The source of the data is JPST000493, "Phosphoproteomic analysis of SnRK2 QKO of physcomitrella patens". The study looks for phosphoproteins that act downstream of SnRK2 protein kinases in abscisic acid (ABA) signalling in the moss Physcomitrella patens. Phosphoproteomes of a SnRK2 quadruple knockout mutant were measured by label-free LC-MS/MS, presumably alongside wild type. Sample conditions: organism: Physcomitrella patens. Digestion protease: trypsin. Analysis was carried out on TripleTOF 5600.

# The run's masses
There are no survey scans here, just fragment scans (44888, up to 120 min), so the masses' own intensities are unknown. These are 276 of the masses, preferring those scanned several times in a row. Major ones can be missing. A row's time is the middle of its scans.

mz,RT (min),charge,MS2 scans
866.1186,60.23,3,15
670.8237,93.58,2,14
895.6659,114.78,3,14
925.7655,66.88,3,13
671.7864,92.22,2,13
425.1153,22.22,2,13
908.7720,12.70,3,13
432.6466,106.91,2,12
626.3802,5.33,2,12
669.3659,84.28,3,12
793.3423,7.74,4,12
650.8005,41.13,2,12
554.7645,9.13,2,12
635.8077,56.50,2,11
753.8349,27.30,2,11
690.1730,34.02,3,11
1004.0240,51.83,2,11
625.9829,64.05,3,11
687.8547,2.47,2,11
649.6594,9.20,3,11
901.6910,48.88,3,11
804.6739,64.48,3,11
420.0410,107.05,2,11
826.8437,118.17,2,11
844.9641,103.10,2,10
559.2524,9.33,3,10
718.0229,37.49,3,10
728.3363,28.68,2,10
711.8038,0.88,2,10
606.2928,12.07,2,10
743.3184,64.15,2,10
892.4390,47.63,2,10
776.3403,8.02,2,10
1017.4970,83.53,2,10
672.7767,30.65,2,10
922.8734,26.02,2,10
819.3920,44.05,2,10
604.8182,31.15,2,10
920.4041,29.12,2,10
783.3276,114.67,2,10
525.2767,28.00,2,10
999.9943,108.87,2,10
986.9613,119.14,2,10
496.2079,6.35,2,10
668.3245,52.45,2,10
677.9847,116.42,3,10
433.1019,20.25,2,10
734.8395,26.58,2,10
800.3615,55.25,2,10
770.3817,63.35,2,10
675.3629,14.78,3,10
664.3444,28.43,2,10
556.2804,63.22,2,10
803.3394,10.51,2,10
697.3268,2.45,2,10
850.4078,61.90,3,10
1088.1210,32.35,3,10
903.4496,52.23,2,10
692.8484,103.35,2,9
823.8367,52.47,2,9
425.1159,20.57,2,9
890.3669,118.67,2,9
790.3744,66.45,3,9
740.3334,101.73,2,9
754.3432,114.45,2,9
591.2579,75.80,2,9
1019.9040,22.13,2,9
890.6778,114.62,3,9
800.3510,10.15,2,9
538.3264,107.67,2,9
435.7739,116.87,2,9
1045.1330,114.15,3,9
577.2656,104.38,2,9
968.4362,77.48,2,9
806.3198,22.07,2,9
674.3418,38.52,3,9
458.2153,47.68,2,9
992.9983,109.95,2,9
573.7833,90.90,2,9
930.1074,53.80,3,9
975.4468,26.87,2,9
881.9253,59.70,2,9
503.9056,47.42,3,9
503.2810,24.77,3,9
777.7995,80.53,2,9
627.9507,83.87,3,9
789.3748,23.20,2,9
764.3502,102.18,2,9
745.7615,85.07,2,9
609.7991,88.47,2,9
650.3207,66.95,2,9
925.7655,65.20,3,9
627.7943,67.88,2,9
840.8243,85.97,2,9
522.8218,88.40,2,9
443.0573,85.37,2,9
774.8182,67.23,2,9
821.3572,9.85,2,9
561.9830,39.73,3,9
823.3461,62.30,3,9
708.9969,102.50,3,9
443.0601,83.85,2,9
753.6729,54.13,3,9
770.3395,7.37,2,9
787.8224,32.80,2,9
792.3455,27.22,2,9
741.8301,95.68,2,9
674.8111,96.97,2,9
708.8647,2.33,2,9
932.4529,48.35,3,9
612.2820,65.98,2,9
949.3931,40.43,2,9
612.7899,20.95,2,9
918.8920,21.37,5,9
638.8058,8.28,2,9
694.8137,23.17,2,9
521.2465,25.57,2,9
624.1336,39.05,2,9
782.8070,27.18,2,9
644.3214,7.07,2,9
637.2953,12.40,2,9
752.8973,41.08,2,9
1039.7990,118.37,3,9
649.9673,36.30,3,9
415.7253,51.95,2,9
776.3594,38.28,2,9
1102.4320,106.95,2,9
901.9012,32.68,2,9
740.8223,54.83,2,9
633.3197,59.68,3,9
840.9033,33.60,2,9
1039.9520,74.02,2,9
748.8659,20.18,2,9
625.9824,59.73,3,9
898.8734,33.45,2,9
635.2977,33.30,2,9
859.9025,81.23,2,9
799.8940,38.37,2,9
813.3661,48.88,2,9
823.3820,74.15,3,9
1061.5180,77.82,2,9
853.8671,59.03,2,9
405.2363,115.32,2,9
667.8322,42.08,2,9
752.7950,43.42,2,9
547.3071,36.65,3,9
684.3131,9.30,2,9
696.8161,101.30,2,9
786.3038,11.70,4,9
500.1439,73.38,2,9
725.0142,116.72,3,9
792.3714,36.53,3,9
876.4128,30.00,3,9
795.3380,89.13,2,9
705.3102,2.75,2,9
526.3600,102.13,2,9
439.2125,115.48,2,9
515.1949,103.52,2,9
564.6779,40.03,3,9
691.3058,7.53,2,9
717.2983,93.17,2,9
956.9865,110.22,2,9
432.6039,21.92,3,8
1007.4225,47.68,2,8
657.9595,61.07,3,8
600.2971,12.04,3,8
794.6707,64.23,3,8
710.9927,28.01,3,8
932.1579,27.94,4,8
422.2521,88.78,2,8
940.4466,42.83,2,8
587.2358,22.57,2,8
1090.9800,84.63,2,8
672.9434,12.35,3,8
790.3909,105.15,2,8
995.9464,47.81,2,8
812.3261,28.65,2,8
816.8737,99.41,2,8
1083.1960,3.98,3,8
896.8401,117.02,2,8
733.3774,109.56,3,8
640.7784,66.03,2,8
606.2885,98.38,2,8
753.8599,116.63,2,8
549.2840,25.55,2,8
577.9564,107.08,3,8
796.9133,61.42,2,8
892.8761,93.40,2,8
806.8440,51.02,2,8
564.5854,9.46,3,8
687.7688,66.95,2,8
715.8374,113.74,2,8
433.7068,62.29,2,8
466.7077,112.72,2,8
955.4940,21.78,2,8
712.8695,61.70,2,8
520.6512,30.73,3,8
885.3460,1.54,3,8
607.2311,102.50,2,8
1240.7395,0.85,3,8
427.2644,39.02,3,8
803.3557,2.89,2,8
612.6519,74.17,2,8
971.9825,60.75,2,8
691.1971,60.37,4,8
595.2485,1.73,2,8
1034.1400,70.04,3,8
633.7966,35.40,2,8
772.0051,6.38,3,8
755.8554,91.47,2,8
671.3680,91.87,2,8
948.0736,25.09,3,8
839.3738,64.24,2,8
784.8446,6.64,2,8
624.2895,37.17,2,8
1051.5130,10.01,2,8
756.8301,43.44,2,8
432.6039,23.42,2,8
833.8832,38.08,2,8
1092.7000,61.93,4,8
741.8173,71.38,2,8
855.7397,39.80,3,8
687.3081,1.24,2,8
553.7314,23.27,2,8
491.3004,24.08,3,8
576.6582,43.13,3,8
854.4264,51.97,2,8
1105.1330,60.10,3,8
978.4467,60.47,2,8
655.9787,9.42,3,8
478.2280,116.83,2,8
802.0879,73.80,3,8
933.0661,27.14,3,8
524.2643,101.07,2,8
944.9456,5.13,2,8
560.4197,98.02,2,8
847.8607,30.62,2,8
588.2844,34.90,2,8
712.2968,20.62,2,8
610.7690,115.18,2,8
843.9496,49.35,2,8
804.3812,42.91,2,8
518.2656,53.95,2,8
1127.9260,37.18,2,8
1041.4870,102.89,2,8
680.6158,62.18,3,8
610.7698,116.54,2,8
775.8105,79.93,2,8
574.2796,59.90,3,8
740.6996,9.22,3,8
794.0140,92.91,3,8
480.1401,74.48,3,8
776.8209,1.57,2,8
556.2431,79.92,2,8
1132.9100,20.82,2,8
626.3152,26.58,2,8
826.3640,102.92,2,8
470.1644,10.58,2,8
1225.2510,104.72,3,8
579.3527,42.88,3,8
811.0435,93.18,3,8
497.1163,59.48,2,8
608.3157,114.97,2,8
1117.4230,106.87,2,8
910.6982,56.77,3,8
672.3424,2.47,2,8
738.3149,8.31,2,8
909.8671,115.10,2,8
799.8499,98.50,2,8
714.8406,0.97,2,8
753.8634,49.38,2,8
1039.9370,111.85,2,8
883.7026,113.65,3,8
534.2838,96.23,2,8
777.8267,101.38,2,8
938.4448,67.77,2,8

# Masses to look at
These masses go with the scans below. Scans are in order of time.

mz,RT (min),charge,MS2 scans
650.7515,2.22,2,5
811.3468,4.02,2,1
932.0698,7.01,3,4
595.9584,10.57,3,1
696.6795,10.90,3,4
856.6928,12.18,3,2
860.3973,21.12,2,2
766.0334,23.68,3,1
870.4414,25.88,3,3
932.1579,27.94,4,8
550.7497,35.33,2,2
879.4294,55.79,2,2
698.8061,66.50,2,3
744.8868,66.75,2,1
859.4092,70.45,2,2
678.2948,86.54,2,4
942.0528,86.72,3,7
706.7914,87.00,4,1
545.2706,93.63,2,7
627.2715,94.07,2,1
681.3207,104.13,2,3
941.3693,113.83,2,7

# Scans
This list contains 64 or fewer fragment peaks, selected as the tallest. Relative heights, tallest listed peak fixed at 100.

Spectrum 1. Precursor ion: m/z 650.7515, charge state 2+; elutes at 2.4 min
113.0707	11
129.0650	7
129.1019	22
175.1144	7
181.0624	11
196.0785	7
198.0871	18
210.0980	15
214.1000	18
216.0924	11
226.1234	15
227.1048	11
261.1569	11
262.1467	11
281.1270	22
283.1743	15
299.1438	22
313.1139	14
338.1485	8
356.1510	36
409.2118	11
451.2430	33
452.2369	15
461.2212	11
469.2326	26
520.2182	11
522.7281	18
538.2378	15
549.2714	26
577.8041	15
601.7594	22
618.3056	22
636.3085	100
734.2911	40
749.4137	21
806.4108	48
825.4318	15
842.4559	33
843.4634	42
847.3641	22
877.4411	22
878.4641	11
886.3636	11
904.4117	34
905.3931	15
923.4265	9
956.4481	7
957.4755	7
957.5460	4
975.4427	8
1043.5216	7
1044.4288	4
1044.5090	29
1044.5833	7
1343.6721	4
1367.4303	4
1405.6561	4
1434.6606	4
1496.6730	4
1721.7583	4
Fragment annotation: 175.1144 [y1 +R]; 262.1467 [y2 +S]; 409.2118 [y3 +F]; 734.2911 [y6 +SAS(+79.97)]; 847.3641 [y7 +L]; 975.4427 [y9 +AG]; 549.2714 [y5-H3PO4]; 636.3085 [y6-H3PO4]; 806.4108 [y8-H3PO4]; 886.3636 [y8-H2O]; 877.4411 [y9-H3PO4]; 1044.4288 [y10-H3PO4]; 522.7281 [y10-H3PO4^2]; 356.1510 [b5-H3PO4]; 469.2326 [b6-H3PO4]; 601.7594 [precursor-H3PO4^2]
Likeliest peptide: GTS(+79.97)AGLSAS(+79.97)FSR, 85%; alternatively GT(+79.97)SAGLSAS(+79.97)FSR, 10%
Too few site-determining ions to place the modification firmly.

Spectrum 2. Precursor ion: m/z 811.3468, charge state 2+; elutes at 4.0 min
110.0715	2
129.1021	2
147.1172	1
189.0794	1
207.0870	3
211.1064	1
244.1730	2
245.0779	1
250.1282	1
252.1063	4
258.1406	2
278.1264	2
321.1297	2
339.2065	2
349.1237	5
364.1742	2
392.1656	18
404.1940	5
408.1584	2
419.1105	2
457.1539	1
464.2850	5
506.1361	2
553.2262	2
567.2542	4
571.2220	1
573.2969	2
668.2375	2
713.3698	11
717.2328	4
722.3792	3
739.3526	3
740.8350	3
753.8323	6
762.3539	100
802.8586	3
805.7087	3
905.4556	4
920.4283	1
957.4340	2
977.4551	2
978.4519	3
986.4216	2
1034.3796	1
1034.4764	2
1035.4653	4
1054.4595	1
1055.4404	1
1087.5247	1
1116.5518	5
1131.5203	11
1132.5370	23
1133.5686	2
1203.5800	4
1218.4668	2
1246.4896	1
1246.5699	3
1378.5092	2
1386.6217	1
Fragment annotation: 404.1940 [y3 +C(+57.02)PK]; 567.2542 [y4 +Y]; 905.4556 [y7 +PLQ]; 1116.5518 [y9 +PN]; 1203.5800 [y10 +S]; 252.1063 [b2 +HN]; 419.1105 [b3 +S(+79.97)]; 506.1361 [b4 +S]; 717.2328 [b6 +PN]; 1055.4404 [b9 +PLQ]; 1378.5092 [b11 +YC(+57.02)]; 129.1021 [y1-H2O]; 1386.6217 [y12-H3PO4]; 321.1297 [b3-H3PO4]; 408.1584 [b4-H3PO4]; 762.3539 [precursor-H3PO4^2]; 110.0715 [imm H]
Likeliest peptide: HNS(+79.97)SPNPLQYC(+57.02)PK, 90%; alternatively HNSS(+79.97)PNPLQYC(+57.02)PK, 5%
Too few site-determining ions to place the modification firmly.

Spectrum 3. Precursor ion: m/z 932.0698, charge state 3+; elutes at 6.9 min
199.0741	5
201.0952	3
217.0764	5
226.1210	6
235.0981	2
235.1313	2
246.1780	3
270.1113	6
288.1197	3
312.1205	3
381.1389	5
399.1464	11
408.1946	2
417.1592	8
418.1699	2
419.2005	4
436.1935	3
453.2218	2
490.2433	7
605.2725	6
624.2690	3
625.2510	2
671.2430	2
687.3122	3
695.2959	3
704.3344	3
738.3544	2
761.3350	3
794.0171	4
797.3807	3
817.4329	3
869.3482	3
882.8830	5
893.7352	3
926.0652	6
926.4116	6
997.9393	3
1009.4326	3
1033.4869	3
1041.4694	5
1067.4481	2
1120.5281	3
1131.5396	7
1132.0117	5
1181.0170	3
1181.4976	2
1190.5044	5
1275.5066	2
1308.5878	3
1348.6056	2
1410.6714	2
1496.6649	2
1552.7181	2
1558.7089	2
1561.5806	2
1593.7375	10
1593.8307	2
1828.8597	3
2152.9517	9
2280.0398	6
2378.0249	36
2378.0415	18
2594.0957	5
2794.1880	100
Fragment annotation: 246.1780 [y2 +VK]; 490.2433 [y4 +ED]; 605.2725 [y5 +D]; 704.3344 [y6 +V]; 817.4329 [y7 +L]; 1033.4869 [y9 +TD]; 1120.5281 [y10 +S]; 1308.5878 [y12 +ST]; 1496.6649 [y14 +ST]; 1593.7375 [y15 +P]; 797.3807 [y15^2]; 997.9393 [y18^2 +S(+79.97)PH]; 1041.4694 [y19^2 +S]; 2152.9517 [y20 +A]; 2378.0415 [y22 +PQ]; 2594.0957 [y24 +SE]; 288.1197 [b3 +EAS]; 417.1592 [b4 +E]; 687.3122 [y6-NH3]; 1132.0117 [y21-H2O^2]; 2280.0398 [y22-H3PO4]; 1181.0170 [y22-NH3^2]; 270.1113 [b3-H2O]; 399.1464 [b4-H2O]; 624.2690 [b6-H2O]; 625.2510 [b6-NH3]; 695.2959 [b7-H2O]; 869.3482 [b9-H3PO4]; 882.8830 [b18-H3PO4^2]; 926.0652 [precursor-H2O^3]; 926.4116 [precursor-NH3^3]; 2794.1880 [precursor]; 419.2005 [internal PHPS]
Likeliest peptide: EASEPQASS(+79.97)PHPSTSTSTDLVDEDVK, 95%; alternatively EASEPQAS(+79.97)SPHPSTSTSTDLVDEDVK, 5%
Too few site-determining ions to place the modification firmly.

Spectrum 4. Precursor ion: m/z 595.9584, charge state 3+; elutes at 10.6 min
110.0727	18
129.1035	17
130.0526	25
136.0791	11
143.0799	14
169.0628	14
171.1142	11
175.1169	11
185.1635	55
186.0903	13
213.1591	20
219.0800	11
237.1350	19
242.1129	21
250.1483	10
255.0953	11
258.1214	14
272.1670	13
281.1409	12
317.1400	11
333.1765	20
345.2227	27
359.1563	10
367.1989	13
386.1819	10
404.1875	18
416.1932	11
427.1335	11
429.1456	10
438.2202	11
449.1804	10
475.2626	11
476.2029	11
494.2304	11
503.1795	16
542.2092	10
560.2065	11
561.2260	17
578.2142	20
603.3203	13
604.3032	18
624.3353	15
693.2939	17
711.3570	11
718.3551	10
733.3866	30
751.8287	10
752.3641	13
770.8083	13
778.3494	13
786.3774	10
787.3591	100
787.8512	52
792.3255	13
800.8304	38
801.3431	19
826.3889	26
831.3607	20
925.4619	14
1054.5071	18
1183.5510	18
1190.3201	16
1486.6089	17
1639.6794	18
Fragment annotation: 333.1765 [y3 +EGK]; 624.3353 [y5 +KY]; 711.3570 [y6 +S]; 826.3889 [y7 +D]; 925.4619 [y8 +V]; 1054.5071 [y9 +E]; 1183.5510 [y10 +E]; 751.8287 [y13^2 +TSM]; 787.3591 [y14^2 +A]; 213.1591 [b2 +LV]; 603.3203 [b6]; 129.1035 [y1-H2O]; 778.3494 [y14-H2O^2]; 718.3551 [b13-H2O^2]; 185.1635 [a2]
Likeliest peptide: LVATSMEEVDSKYEGK, 99%

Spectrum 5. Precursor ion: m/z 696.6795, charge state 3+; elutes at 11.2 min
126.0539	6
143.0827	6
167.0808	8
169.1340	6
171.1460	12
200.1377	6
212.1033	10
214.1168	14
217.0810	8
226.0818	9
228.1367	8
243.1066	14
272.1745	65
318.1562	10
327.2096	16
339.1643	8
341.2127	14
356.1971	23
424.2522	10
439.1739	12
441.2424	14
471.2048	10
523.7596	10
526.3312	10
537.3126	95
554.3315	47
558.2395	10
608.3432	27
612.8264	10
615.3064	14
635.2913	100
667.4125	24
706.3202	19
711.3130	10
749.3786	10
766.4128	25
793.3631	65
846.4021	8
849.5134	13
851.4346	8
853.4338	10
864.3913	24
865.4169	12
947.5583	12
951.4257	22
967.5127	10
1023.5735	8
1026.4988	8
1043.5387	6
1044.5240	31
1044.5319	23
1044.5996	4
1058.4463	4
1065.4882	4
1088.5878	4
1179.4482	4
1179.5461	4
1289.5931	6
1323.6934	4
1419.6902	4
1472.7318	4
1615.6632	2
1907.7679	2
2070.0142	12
Fragment annotation: 272.1745 [y2 +PR]; 439.1739 [y3 +S(+79.97)]; 635.2913 [y5 +PV]; 706.3202 [y6 +A]; 793.3631 [y7 +S]; 864.3913 [y8 +A]; 951.4257 [y9 +S]; 1065.4882 [y10 +N]; 711.3130 [y13^2 +NQN]; 441.2424 [b4]; 554.3315 [b5 +I]; 667.4125 [b6 +I]; 1023.5735 [b9 +NQN]; 608.3432 [y6-H3PO4]; 766.4128 [y8-H3PO4]; 846.4021 [y8-H2O]; 967.5127 [y10-H3PO4]; 537.3126 [b5-NH3]; 171.1460 [a2]; 200.1377 [internal VQ-CO]; 228.1367 [internal VQ]
Likeliest peptide: VVQNIINQNNSASAPVS(+79.97)PR, 99%

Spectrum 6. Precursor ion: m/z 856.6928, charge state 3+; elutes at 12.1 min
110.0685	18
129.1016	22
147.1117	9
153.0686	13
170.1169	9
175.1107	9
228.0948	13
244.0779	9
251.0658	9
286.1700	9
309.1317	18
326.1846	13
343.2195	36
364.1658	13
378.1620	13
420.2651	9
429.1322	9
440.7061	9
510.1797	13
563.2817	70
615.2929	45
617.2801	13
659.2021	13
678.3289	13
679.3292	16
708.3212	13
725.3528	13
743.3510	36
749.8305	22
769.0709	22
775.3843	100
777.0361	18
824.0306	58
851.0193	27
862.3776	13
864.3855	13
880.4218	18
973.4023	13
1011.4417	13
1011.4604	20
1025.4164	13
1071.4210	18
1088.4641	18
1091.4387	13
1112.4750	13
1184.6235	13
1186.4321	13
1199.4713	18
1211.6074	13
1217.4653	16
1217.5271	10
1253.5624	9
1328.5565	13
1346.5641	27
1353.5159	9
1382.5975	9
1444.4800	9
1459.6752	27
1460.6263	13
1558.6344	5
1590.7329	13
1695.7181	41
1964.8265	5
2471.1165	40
Fragment annotation: 678.3289 [y6]; 775.3843 [y7 +P]; 1071.4210 [y9 +S(+79.97)E]; 1186.4321 [y10 +D]; 1091.4387 [y18^2]; 615.2929 [b5]; 743.3510 [b6 +Q]; 880.4218 [b7 +H]; 440.7061 [b7^2]; 1011.4604 [b8 +M]; 1253.5624 [b10 +IE]; 326.1846 [y3-NH3]; 1088.4641 [y10-H3PO4]; 1217.5271 [y11-H3PO4]; 1346.5641 [y12-H3PO4]; 864.3855 [y15-H3PO4^2]; 725.3528 [b6-H2O]; 1695.7181 [b14-H3PO4]; 1964.8265 [b17-H3PO4]; 824.0306 [precursor-H3PO4^3]; 851.0193 [precursor-NH3^3]; 110.0685 [imm H]
Likeliest peptide: KEEIDQHMIEEDS(+79.97)EPDGYPAR, 99%

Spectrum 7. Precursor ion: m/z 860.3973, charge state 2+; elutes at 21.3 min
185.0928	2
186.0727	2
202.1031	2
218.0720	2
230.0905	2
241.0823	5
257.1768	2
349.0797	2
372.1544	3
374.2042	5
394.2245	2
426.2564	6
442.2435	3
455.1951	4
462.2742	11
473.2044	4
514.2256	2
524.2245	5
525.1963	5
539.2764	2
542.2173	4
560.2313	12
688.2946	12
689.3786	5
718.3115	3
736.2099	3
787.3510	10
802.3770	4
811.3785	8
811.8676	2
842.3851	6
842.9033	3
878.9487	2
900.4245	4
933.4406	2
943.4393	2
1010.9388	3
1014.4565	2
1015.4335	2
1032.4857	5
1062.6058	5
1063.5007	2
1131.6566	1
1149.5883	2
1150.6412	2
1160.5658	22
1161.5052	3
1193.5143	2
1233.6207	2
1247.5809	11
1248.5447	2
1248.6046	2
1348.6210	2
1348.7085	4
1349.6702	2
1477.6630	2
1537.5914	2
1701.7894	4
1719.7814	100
Fragment annotation: 514.2256 [y4]; 688.2946 [y6 +SS]; 787.3510 [y7 +V]; 1063.5007 [y9 +YL]; 1160.5658 [y10 +P]; 1247.5809 [y11 +S]; 1348.6210 [y12 +T]; 1477.6630 [y13 +E]; 372.1544 [b4]; 473.2044 [b5 +T]; 560.2313 [b6 +S]; 933.4406 [b9 +PYL]; 1032.4857 [b10 +V]; 689.3786 [y7-H3PO4]; 455.1951 [b5-H2O]; 542.2173 [b6-H2O]; 1719.7814 [precursor]; 374.2042 [internal PYL]
Likeliest peptide: GGQETSPYLVSSSS(+79.97)LK, 50%; alternatively GGQETSPYLVSSS(+79.97)SLK, 40%
Too few site-determining ions to place the modification firmly.

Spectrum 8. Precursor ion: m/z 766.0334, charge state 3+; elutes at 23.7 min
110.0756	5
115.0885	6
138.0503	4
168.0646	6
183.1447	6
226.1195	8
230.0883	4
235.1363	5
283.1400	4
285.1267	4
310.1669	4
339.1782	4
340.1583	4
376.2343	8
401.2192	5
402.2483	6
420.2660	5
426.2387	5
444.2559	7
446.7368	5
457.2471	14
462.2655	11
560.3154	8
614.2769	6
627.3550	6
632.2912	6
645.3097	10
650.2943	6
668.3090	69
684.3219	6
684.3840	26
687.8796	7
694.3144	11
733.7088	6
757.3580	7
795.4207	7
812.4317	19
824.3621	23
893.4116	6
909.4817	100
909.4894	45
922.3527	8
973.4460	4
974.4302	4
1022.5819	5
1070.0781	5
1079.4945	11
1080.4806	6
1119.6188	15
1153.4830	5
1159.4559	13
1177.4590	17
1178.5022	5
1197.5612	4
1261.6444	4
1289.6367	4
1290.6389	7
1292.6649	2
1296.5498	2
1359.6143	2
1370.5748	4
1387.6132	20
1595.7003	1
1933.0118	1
Fragment annotation: 457.2471 [y5]; 627.3550 [y7 +GI]; 684.3840 [y8 +G]; 812.4317 [y9 +Q]; 909.4894 [y10 +P]; 1022.5819 [y11 +L]; 1119.6188 [y12 +P]; 560.3154 [y12^2]; 687.8796 [y15^2 +PSA]; 684.3219 [b6]; 922.3527 [b8 +S(+79.97)A]; 1177.4590 [b11 +PSA]; 1387.6132 [b13 +PL]; 694.3144 [b13^2]; 795.4207 [y9-NH3]; 446.7368 [y10-NH3^2]; 824.3621 [b8-H3PO4]; 1079.4945 [b11-H3PO4]; 1159.4559 [b11-H2O]; 1289.6367 [b13-H3PO4]; 1370.5748 [b13-NH3]; 645.3097 [b13-H3PO4^2]; 1595.7003 [b15-NH3]; 1359.6143 [a13]; 226.1195 [internal PQ]; 283.1400 [internal PQG]
Likeliest peptide: FSPHTNS(+79.97)APSAPLPQGGIGGPAR, 55%; alternatively FS(+79.97)PHTNSAPSAPLPQGGIGGPAR, 30%; alternatively FSPHT(+79.97)NSAPSAPLPQGGIGGPAR, 5%
Too few site-determining ions to place the modification firmly.

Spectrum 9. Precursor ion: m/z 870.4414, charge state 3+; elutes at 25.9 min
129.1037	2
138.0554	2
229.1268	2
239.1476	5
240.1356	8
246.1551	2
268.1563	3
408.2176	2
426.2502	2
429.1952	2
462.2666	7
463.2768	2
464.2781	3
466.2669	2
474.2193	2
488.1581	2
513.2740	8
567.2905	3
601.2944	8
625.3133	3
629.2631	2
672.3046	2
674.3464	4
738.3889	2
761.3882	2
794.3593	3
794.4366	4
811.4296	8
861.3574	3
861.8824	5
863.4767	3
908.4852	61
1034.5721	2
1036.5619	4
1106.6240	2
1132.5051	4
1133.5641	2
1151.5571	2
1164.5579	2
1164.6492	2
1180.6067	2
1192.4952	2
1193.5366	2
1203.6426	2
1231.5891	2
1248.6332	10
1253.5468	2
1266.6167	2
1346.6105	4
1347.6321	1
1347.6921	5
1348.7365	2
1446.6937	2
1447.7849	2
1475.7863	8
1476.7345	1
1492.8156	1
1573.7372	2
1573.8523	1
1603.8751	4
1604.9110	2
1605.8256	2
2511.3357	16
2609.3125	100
Fragment annotation: 246.1551 [y2 +AR]; 601.2944 [y5 +PEE]; 811.4296 [y7 +PL]; 908.4852 [y8 +P]; 1036.5619 [y9 +K]; 1164.6492 [y10 +Q]; 513.2740 [b4]; 794.4366 [b7 +PAL]; 1132.5051 [b10 +S(+79.97)GN]; 1231.5891 [b11 +V]; 1346.6105 [b12 +D]; 1573.7372 [b14 +VQ]; 229.1268 [y2-NH3]; 1573.8523 [y14-H2O]; 863.4767 [b8-H3PO4]; 1248.6332 [b12-H3PO4]; 1347.6921 [b13-H3PO4]; 674.3464 [b13-H3PO4^2]; 1475.7863 [b14-H3PO4]; 738.3889 [b14-H3PO4^2]; 1603.8751 [b15-H3PO4]; 2609.3125 [precursor]
Likeliest peptide: VEQRPALS(+79.97)GNVDVQKPPLPEEAR, 99%

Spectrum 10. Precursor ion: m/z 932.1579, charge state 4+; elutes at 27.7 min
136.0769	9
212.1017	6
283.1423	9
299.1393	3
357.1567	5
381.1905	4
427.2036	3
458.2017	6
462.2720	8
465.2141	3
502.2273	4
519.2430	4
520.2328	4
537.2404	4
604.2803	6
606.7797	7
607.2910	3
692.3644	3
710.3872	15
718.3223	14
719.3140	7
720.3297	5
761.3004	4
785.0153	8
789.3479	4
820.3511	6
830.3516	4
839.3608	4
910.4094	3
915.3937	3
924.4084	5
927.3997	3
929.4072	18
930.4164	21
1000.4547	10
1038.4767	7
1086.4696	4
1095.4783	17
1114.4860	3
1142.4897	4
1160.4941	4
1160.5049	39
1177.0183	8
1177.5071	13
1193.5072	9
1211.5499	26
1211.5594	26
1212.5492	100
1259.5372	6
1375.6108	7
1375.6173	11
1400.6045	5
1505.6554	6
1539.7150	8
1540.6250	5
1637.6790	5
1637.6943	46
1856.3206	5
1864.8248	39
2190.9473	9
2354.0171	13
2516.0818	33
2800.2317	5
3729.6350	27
Fragment annotation: 357.1567 [y3 +SNH]; 458.2017 [y4 +T]; 718.3223 [y6 +PY]; 929.4072 [y8 +PN]; 465.2141 [y8^2]; 1000.4547 [y9 +A]; 1114.4860 [y10 +N]; 1211.5499 [y11 +P]; 381.1905 [b4]; 1160.4941 [y22-NH3^2]; 537.2404 [b6-H3PO4]; 1086.4696 [b22-NH3^2]; 136.0769 [imm Y]; 930.4164 [y8 iso1]
Likeliest peptide: TAAHSS(+79.97)PPRGPSYNPSTGGTANYYPNAPNPYTSNH, 35%; alternatively TAAHSSPPRGPSY(+79.97)NPSTGGTANYYPNAPNPYTSNH, 15%; alternatively TAAHS(+79.97)SPPRGPSYNPSTGGTANYYPNAPNPYTSNH, 10%; alternatively TAAHSSPPRGPSYNPSTGGTANY(+79.97)YPNAPNPYTSNH, 5%; alternatively none of these, 35%
Too few site-determining ions to place the modification firmly.

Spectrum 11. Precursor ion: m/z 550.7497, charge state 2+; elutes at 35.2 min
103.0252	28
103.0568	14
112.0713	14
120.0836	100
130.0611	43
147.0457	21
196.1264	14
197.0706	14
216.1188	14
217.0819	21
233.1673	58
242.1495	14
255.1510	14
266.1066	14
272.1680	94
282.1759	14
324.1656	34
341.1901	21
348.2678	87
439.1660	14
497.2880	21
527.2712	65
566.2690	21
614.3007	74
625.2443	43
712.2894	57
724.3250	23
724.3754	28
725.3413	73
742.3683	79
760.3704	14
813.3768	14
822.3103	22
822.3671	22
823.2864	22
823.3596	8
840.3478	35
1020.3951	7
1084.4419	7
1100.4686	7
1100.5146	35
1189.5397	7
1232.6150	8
Fragment annotation: 272.1680 [y2 +PR]; 439.1660 [y3 +S(+79.97)]; 625.2443 [y4 +W]; 712.2894 [y5 +S]; 840.3478 [y6 +Q]; 341.1901 [y3-H3PO4]; 527.2712 [y4-H3PO4]; 614.3007 [y5-H3PO4]; 742.3683 [y6-H3PO4]; 822.3103 [y6-H2O]; 233.1673 [a2]; 242.1495 [internal LQ]; 120.0836 [imm F]
Likeliest peptide: FLQSWS(+79.97)PR, 99%

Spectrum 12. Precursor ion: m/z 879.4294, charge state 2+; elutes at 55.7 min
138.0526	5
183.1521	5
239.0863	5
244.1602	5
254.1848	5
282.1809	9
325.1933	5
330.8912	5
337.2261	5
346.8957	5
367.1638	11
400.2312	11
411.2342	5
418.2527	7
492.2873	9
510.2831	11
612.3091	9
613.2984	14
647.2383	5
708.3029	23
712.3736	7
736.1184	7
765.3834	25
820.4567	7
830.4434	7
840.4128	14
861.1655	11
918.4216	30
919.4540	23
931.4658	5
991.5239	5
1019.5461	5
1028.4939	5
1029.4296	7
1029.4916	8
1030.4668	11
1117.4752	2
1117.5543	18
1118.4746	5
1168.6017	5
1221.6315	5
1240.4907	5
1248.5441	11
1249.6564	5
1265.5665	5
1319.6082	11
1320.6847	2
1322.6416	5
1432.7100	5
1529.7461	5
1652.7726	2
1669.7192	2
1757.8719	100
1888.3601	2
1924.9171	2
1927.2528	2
Fragment annotation: 708.3029 [y6]; 918.4216 [y8 +PI]; 1319.6082 [y12]; 1432.7100 [y13 +L]; 1529.7461 [y14 +P]; 765.3834 [y14^2]; 510.2831 [b5]; 712.3736 [b7 +MA]; 840.4128 [b8 +Q]; 820.4567 [y8-H3PO4]; 1028.4939 [y9-H2O]; 1019.5461 [y10-H3PO4]; 1221.6315 [y12-H3PO4]; 492.2873 [b5-H2O]; 919.4540 [b9-H2O]; 830.4434 [precursor-H3PO4^2]; 282.1809 [internal PLA]
Likeliest peptide: EVPLAMAQPIPEGT(+79.97)PK, 99%

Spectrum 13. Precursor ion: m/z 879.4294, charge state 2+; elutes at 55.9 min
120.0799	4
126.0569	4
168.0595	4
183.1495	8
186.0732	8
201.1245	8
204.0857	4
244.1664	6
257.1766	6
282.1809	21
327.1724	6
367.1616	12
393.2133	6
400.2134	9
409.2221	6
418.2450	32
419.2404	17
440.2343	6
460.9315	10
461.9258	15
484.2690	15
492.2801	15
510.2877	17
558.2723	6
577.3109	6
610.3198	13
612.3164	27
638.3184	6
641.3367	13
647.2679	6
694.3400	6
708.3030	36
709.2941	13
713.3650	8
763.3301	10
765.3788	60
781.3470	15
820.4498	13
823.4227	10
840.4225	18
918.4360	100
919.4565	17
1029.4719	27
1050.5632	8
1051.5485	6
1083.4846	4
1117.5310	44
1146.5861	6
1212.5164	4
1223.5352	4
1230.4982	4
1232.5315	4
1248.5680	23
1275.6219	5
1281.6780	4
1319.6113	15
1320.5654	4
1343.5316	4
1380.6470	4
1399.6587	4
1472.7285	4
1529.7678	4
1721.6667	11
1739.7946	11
The same precursor as scan 12 and at about the same time. Shared peaks include that scan's b5, b8, y6, y8, y12, y14 and y14^2.
Fragment annotation: 244.1664 [y2 +PK]; 708.3030 [y6]; 918.4360 [y8 +PI]; 1117.5310 [y10 +AQ]; 1248.5680 [y11 +M]; 1319.6113 [y12 +A]; 1529.7678 [y14 +PL]; 765.3788 [y14^2]; 510.2877 [b5]; 641.3367 [b6 +M]; 840.4225 [b8 +AQ]; 1050.5632 [b10 +PI]; 610.3198 [y6-H3PO4]; 820.4498 [y8-H3PO4]; 1029.4719 [y9-NH3]; 492.2801 [b5-H2O]; 919.4565 [b9-H2O]; 201.1245 [a2]; 282.1809 [internal PLA]; 612.3164 [internal PLAMAQ]
Likeliest peptide: EVPLAMAQPIPEGT(+79.97)PK, 90%

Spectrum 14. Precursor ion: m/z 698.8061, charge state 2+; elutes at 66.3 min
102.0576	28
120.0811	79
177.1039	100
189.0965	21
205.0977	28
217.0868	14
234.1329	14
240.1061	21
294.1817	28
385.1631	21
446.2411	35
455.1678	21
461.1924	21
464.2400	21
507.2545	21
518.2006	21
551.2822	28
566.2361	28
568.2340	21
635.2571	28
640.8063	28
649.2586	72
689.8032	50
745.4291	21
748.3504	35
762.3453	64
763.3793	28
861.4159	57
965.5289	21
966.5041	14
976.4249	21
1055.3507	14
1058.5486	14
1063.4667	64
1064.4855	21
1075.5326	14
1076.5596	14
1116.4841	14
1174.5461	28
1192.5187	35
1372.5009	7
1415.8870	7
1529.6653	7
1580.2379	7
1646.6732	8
Fragment annotation: 294.1817 [y2 +FK]; 649.2586 [y5 +STS(+79.97)]; 762.3453 [y6 +L]; 861.4159 [y7 +V]; 976.4249 [y8 +D]; 1063.4667 [y9 +S]; 1192.5187 [y10 +E]; 205.0977 [b2 +GF]; 635.2571 [b6]; 748.3504 [b7 +L]; 551.2822 [y5-H3PO4]; 177.1039 [a2]; 689.8032 [precursor-H2O^2]; 120.0811 [imm F]
Likeliest peptide: GFESDVLSTS(+79.97)FK, 80%; alternatively GFESDVLST(+79.97)SFK, 10%; alternatively GFESDVLS(+79.97)TSFK, 5%
Too few site-determining ions to place the modification firmly.

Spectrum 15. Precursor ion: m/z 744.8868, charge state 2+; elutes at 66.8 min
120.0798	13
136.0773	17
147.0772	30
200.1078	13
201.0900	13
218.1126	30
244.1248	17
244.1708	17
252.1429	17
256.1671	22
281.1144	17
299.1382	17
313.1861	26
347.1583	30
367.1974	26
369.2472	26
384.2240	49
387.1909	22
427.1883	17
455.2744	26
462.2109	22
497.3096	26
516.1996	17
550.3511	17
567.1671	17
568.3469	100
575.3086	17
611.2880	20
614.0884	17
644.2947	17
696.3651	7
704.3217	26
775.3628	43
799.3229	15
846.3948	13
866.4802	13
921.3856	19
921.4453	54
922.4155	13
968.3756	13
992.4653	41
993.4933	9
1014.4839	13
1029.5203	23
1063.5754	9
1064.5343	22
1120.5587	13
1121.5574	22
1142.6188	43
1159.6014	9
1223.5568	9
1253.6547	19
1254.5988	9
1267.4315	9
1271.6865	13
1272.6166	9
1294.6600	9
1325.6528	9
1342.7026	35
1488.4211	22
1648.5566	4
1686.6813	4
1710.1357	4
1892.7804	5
Fragment annotation: 147.0772 [y1 +Q]; 218.1126 [y2 +A]; 347.1583 [y3 +E]; 921.4453 [y8]; 992.4653 [y9 +A]; 313.1861 [b3 +QAI]; 384.2240 [b4 +A]; 497.3096 [b5 +L]; 568.3469 [b6 +A]; 866.4802 [b9 +PSN]; 1029.5203 [b10 +Y]; 1142.6188 [b11 +I]; 1271.6865 [b12 +E]; 1342.7026 [b13 +A]; 201.0900 [y2-NH3]; 367.1974 [b4-NH3]; 1253.6547 [b12-H2O]; 1325.6528 [b13-NH3]; 256.1671 [internal AIA]; 299.1382 [internal PSN]; 704.3217 [internal PSNYIE]; 136.0773 [imm Y]
Likeliest peptide: QAIALAPSNYIEAQ, 98%

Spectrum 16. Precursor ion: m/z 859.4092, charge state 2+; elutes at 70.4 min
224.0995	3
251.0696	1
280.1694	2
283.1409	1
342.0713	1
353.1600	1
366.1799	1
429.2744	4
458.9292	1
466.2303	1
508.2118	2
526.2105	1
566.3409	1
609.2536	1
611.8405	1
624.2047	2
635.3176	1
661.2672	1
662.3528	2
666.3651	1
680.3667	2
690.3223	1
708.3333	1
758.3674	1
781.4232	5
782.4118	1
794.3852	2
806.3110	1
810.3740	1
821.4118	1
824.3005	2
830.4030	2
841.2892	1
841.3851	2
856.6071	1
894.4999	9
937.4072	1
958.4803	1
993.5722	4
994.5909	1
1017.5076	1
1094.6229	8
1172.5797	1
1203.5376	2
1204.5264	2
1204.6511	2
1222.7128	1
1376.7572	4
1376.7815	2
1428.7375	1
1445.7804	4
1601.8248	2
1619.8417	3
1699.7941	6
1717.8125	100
Fragment annotation: 429.2744 [y4]; 566.3409 [y5 +H]; 680.3667 [y6 +N]; 781.4232 [y7 +T]; 894.4999 [y8 +L]; 993.5722 [y9 +V]; 1094.6229 [y10 +T]; 611.8405 [y11^2 +Q]; 1376.7572 [y13 +PG]; 342.0713 [b3 +SSS(+79.97)]; 624.2047 [b6 +PGQ]; 937.4072 [b9 +TVL]; 662.3528 [y6-H2O]; 1445.7804 [y14-H3PO4]; 806.3110 [b8-H2O]; 1717.8125 [precursor]; 283.1409 [internal PGQ]; 353.1600 [internal TNH]
Likeliest peptide: SSS(+79.97)PGQTVLTNHPSLL, 80%; alternatively SS(+79.97)SPGQTVLTNHPSLL, 10%; alternatively S(+79.97)SSPGQTVLTNHPSLL, 10%
Too few site-determining ions to place the modification firmly.

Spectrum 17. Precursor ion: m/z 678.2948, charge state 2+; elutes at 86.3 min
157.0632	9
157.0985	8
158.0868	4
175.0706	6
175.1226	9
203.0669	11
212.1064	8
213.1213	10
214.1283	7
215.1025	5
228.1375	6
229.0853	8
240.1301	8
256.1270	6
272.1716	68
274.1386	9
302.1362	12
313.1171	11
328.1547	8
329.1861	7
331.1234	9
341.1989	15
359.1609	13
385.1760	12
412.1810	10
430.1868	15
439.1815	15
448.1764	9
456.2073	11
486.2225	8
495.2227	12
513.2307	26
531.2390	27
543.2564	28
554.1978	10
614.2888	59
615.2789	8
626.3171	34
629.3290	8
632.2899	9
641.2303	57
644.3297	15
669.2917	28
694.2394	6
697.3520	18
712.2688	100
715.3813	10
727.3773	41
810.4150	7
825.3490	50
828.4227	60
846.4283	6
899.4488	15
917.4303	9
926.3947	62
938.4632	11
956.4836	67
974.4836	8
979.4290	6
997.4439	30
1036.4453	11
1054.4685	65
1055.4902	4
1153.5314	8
Fragment annotation: 272.1716 [y2 +PR]; 554.1978 [y4 +DS(+79.97)]; 641.2303 [y5 +S]; 712.2688 [y6 +A]; 825.3490 [y7 +I]; 926.3947 [y8 +T]; 997.4439 [y9 +A]; 1054.4685 [y10 +G]; 1153.5314 [y11 +V]; 203.0669 [b2 +SD]; 302.1362 [b3 +V]; 359.1609 [b4 +G]; 430.1868 [b5 +A]; 531.2390 [b6 +T]; 644.3297 [b7 +I]; 917.4303 [b10 +ASD]; 341.1989 [y3-H3PO4]; 543.2564 [y5-H3PO4]; 614.2888 [y6-H3PO4]; 727.3773 [y7-H3PO4]; 828.4227 [y8-H3PO4]; 899.4488 [y9-H3PO4]; 979.4290 [y9-H2O]; 956.4836 [y10-H3PO4]; 1036.4453 [y10-H2O]; 412.1810 [b5-H2O]; 513.2307 [b6-H2O]; 626.3171 [b7-H2O]; 697.3520 [b8-H2O]; 175.0706 [a2]; 274.1386 [a3]; 669.2917 [precursor-H2O^2]; 157.0985 [internal VG]; 215.1025 [internal DV]
Likeliest peptide: SDVGATIASDS(+79.97)PR, 99%

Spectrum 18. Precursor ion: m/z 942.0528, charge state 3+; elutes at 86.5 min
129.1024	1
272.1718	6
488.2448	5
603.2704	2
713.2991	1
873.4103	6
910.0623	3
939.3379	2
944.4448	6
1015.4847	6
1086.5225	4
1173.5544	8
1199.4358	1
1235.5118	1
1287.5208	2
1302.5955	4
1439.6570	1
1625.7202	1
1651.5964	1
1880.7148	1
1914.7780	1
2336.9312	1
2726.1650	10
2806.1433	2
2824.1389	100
Fragment annotation: 272.1718 [y2 +PR]; 488.2448 [y4 +SE]; 603.2704 [y5 +D]; 873.4103 [y8 +GNV]; 944.4448 [y9 +A]; 1015.4847 [y10 +A]; 1086.5225 [y11 +A]; 1173.5544 [y12 +S]; 1302.5955 [y13 +E]; 1439.6570 [y14 +H]; 1625.7202 [y16 +GE]; 1914.7780 [y18 +C(+57.02)E]; 1199.4358 [b9]; 1651.5964 [b13]; 1880.7148 [b16 +SAA]; 2336.9312 [b21]; 1235.5118 [y23-H3PO4^2]; 1287.5208 [b11-H3PO4]; 2824.1389 [precursor]
Likeliest peptide: KQEEES(+79.97)VC(+57.02)EGEHESAAAGNVDSEPR, 99%

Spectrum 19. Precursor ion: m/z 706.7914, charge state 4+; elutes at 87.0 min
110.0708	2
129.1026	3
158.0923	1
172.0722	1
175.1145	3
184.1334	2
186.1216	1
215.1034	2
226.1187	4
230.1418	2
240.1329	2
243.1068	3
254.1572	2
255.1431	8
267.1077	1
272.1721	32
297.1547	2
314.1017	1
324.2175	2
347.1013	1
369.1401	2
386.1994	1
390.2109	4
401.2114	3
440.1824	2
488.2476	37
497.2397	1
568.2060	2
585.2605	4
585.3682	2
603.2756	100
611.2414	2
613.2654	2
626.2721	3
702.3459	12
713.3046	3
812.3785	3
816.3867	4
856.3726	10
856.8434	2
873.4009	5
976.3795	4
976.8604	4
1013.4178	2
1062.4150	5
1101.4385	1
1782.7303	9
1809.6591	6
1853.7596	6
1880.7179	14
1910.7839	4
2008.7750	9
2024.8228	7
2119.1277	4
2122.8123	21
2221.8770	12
Same neutral mass as scan 18, at another charge and at about the same time. Shared peaks include scan 18's b16, y2, y4, y5 and y8.
Fragment annotation: 272.1721 [y2 +PR]; 401.2114 [y3 +E]; 488.2476 [y4 +S]; 603.2756 [y5 +D]; 702.3459 [y6 +V]; 816.3867 [y7 +N]; 873.4009 [y8 +G]; 386.1994 [b3 +KQE]; 1809.6591 [b15]; 1880.7179 [b16 +A]; 976.3795 [b17^2 +A]; 2008.7750 [b18 +G]; 2122.8123 [b19 +N]; 2221.8770 [b20 +V]; 158.0923 [y1-NH3]; 255.1431 [y2-NH3]; 585.2605 [y5-H2O]; 856.3726 [y8-NH3]; 240.1329 [b2-NH3]; 497.2397 [b4-H2O]; 626.2721 [b5-H2O]; 713.3046 [b6-H3PO4]; 812.3785 [b7-H3PO4]; 1101.4385 [b9-H3PO4]; 1782.7303 [b16-H3PO4]; 1853.7596 [b17-H3PO4]; 1910.7839 [b18-H3PO4]; 2024.8228 [b19-H3PO4]; 172.0722 [internal GN]; 215.1034 [internal VD]; 267.1077 [internal EH]; 347.1013 [internal C(+57.02)EG]; 110.0708 [imm H]
Likeliest peptide: KQEEES(+79.97)VC(+57.02)EGEHESAAAGNVDSEPR, 75%; alternatively KQEEESVC(+57.02)EGEHES(+79.97)AAAGNVDSEPR, 20%
Too few site-determining ions to place the modification firmly.

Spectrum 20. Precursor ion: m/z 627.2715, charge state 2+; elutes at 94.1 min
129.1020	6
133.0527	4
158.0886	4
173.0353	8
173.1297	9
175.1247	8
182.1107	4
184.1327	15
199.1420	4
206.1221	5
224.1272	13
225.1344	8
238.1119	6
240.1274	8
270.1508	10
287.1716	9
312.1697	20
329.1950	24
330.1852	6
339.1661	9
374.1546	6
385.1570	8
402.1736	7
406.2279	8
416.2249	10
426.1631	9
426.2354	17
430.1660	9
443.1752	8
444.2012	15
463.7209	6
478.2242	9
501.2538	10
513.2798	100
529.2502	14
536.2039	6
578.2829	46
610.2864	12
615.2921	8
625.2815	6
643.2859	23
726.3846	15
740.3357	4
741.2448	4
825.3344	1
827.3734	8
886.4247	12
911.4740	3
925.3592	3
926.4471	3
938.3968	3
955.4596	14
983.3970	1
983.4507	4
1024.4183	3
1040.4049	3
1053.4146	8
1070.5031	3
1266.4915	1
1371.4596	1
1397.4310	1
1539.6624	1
Fragment annotation: 329.1950 [y3 +PGR]; 416.2249 [y4 +S]; 513.2798 [y5 +P]; 726.3846 [y7 +VN]; 886.4247 [y8 +C(+57.02)]; 1053.4146 [y9 +S(+79.97)]; 925.3592 [b8]; 312.1697 [y3-NH3]; 610.2864 [y6-NH3]; 955.4596 [y9-H3PO4]; 478.2242 [y9-H3PO4^2]; 529.2502 [b5-H3PO4]; 643.2859 [b6-H3PO4]; 740.3357 [b7-H3PO4]; 827.3734 [b8-H3PO4]; 173.1297 [a2]; 578.2829 [precursor-H3PO4^2]; 339.1661 [internal PSPG]
Likeliest peptide: SLS(+79.97)C(+57.02)VNPSPGR, 99%

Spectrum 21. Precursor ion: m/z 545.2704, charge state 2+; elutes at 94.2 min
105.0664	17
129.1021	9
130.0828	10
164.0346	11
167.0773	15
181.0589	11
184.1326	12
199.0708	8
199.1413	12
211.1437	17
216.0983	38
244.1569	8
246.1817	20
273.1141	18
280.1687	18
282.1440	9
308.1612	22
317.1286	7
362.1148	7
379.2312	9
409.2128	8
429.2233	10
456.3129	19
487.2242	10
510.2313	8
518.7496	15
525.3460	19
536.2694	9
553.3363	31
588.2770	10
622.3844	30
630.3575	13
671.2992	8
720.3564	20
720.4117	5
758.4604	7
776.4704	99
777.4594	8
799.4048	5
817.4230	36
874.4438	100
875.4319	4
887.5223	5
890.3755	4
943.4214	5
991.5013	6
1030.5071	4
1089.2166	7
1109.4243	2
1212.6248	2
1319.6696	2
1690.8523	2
Fragment annotation: 246.1817 [y2 +VK]; 456.3129 [y4 +PI]; 720.3564 [y6 +PS(+79.97)]; 817.4230 [y7 +P]; 409.2128 [y7^2]; 874.4438 [y8 +G]; 216.0983 [b2 +SQ]; 273.1141 [b3 +G]; 943.4214 [b9]; 129.1021 [y1-H2O]; 525.3460 [y5-H3PO4]; 622.3844 [y6-H3PO4]; 799.4048 [y7-H2O]; 776.4704 [y8-H3PO4]; 199.0708 [b2-NH3]; 536.2694 [precursor-H2O^2]; 211.1437 [internal PI]
Likeliest peptide: SQGPPS(+79.97)PIVK, 99%

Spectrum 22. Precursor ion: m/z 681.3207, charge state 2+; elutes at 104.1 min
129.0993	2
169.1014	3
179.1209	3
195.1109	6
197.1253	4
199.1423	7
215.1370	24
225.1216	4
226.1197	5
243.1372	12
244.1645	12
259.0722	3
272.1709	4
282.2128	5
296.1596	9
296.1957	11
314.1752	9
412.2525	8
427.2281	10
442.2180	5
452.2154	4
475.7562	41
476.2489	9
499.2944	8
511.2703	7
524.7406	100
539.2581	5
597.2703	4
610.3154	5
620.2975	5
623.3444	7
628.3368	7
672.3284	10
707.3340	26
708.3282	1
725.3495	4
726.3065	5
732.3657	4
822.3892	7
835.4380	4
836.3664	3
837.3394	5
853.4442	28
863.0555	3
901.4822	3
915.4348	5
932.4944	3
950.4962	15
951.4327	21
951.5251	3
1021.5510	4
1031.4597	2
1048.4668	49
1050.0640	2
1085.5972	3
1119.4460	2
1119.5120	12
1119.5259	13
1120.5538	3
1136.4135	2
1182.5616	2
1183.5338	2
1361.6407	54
Fragment annotation: 244.1645 [y2 +PK]; 597.2703 [y5 +SVS(+79.97)]; 726.3065 [y6 +E]; 951.4327 [y8 +PQ]; 1048.4668 [y9 +P]; 524.7406 [y9^2]; 1119.5120 [y10 +A]; 243.1372 [b2 +EL]; 314.1752 [b3 +A]; 412.2525 [y4-H3PO4]; 499.2944 [y5-H3PO4]; 628.3368 [y6-H3PO4]; 836.3664 [y7-H2O]; 837.3394 [y7-NH3]; 853.4442 [y8-H3PO4]; 427.2281 [y8-H3PO4^2]; 950.4962 [y9-H3PO4]; 1031.4597 [y9-NH3]; 475.7562 [y9-H3PO4^2]; 1021.5510 [y10-H3PO4]; 511.2703 [y10-H3PO4^2]; 225.1216 [b2-H2O]; 296.1596 [b3-H2O]; 215.1370 [a2]; 672.3284 [precursor-H2O^2]; 1361.6407 [precursor]; 226.1197 [internal PQ]; 452.2154 [internal PPQE]
Likeliest peptide: ELAPPQESVS(+79.97)PK, 95%

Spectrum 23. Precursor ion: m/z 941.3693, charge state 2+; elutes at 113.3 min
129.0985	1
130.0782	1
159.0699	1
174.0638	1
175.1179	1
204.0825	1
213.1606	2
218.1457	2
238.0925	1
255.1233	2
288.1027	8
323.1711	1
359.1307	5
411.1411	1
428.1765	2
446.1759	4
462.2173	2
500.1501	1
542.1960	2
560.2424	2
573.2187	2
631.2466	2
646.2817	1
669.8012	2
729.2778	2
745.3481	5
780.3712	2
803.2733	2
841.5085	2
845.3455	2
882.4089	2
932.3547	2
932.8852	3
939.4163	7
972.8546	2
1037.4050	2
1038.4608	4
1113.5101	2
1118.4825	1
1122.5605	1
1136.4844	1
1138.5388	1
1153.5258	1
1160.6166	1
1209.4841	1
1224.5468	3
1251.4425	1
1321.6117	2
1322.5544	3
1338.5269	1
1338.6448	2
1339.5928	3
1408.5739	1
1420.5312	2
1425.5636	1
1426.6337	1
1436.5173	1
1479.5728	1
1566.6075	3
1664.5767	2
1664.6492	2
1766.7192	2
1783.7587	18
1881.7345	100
Fragment annotation: 218.1457 [y2 +AK]; 462.2173 [y4 +ED]; 1037.4050 [y9]; 1136.4844 [y10 +V]; 288.1027 [b2 +(+42.01)-MN]; 446.1759 [b4 +AS]; 631.2466 [b6 +NA]; 845.3455 [b8 +DV]; 1420.5312 [b13]; 1664.5767 [b15 +ED]; 745.3481 [y7-H3PO4]; 882.4089 [y8-H3PO4]; 939.4163 [y9-H3PO4]; 1153.5258 [y11-H3PO4]; 1224.5468 [y12-H3PO4]; 669.8012 [y13-H3PO4^2]; 542.1960 [b5-H2O]; 1322.5544 [b13-H3PO4]; 1566.6075 [b15-H3PO4]; 932.3547 [precursor-H2O^2]; 1881.7345 [precursor]
Likeliest peptide: (+42.01)-MNASNADVGHVS(+79.97)DEDAK, 99%

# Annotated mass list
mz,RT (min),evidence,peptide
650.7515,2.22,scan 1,GTS(+79.97)AGLSAS(+79.97)FSR (site uncertain)
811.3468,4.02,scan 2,HNS(+79.97)SPNPLQYC(+57.02)PK (site uncertain)
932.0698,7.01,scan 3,EASEPQASS(+79.97)PHPSTSTSTDLVDEDVK (site uncertain)
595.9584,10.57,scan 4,LVATSMEEVDSKYEGK
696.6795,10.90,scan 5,VVQNIINQNNSASAPVS(+79.97)PR
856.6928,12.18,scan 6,KEEIDQHMIEEDS(+79.97)EPDGYPAR
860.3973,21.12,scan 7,GGQETSPYLVSSSS(+79.97)LK (site uncertain)
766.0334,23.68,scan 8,FSPHTNS(+79.97)APSAPLPQGGIGGPAR (site uncertain)
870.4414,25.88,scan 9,VEQRPALS(+79.97)GNVDVQKPPLPEEAR
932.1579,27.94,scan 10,TAAHSS(+79.97)PPRGPSYNPSTGGTANYYPNAPNPYTSNH (only a guess)
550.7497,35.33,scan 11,FLQSWS(+79.97)PR
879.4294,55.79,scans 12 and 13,EVPLAMAQPIPEGT(+79.97)PK
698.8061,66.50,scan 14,GFESDVLSTS(+79.97)FK (site uncertain)
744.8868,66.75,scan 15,QAIALAPSNYIEAQ
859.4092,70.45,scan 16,SSS(+79.97)PGQTVLTNHPSLL (site uncertain)
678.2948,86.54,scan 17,SDVGATIASDS(+79.97)PR
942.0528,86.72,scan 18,KQEEES(+79.97)VC(+57.02)EGEHESAAAGNVDSEPR
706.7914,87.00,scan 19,KQEEES(+79.97)VC(+57.02)EGEHESAAAGNVDSEPR (site uncertain)
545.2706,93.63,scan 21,SQGPPS(+79.97)PIVK
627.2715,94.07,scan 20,SLS(+79.97)C(+57.02)VNPSPGR
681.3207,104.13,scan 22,ELAPPQESVS(+79.97)PK
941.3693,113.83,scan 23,(+42.01)-MNASNADVGHVS(+79.97)DEDAK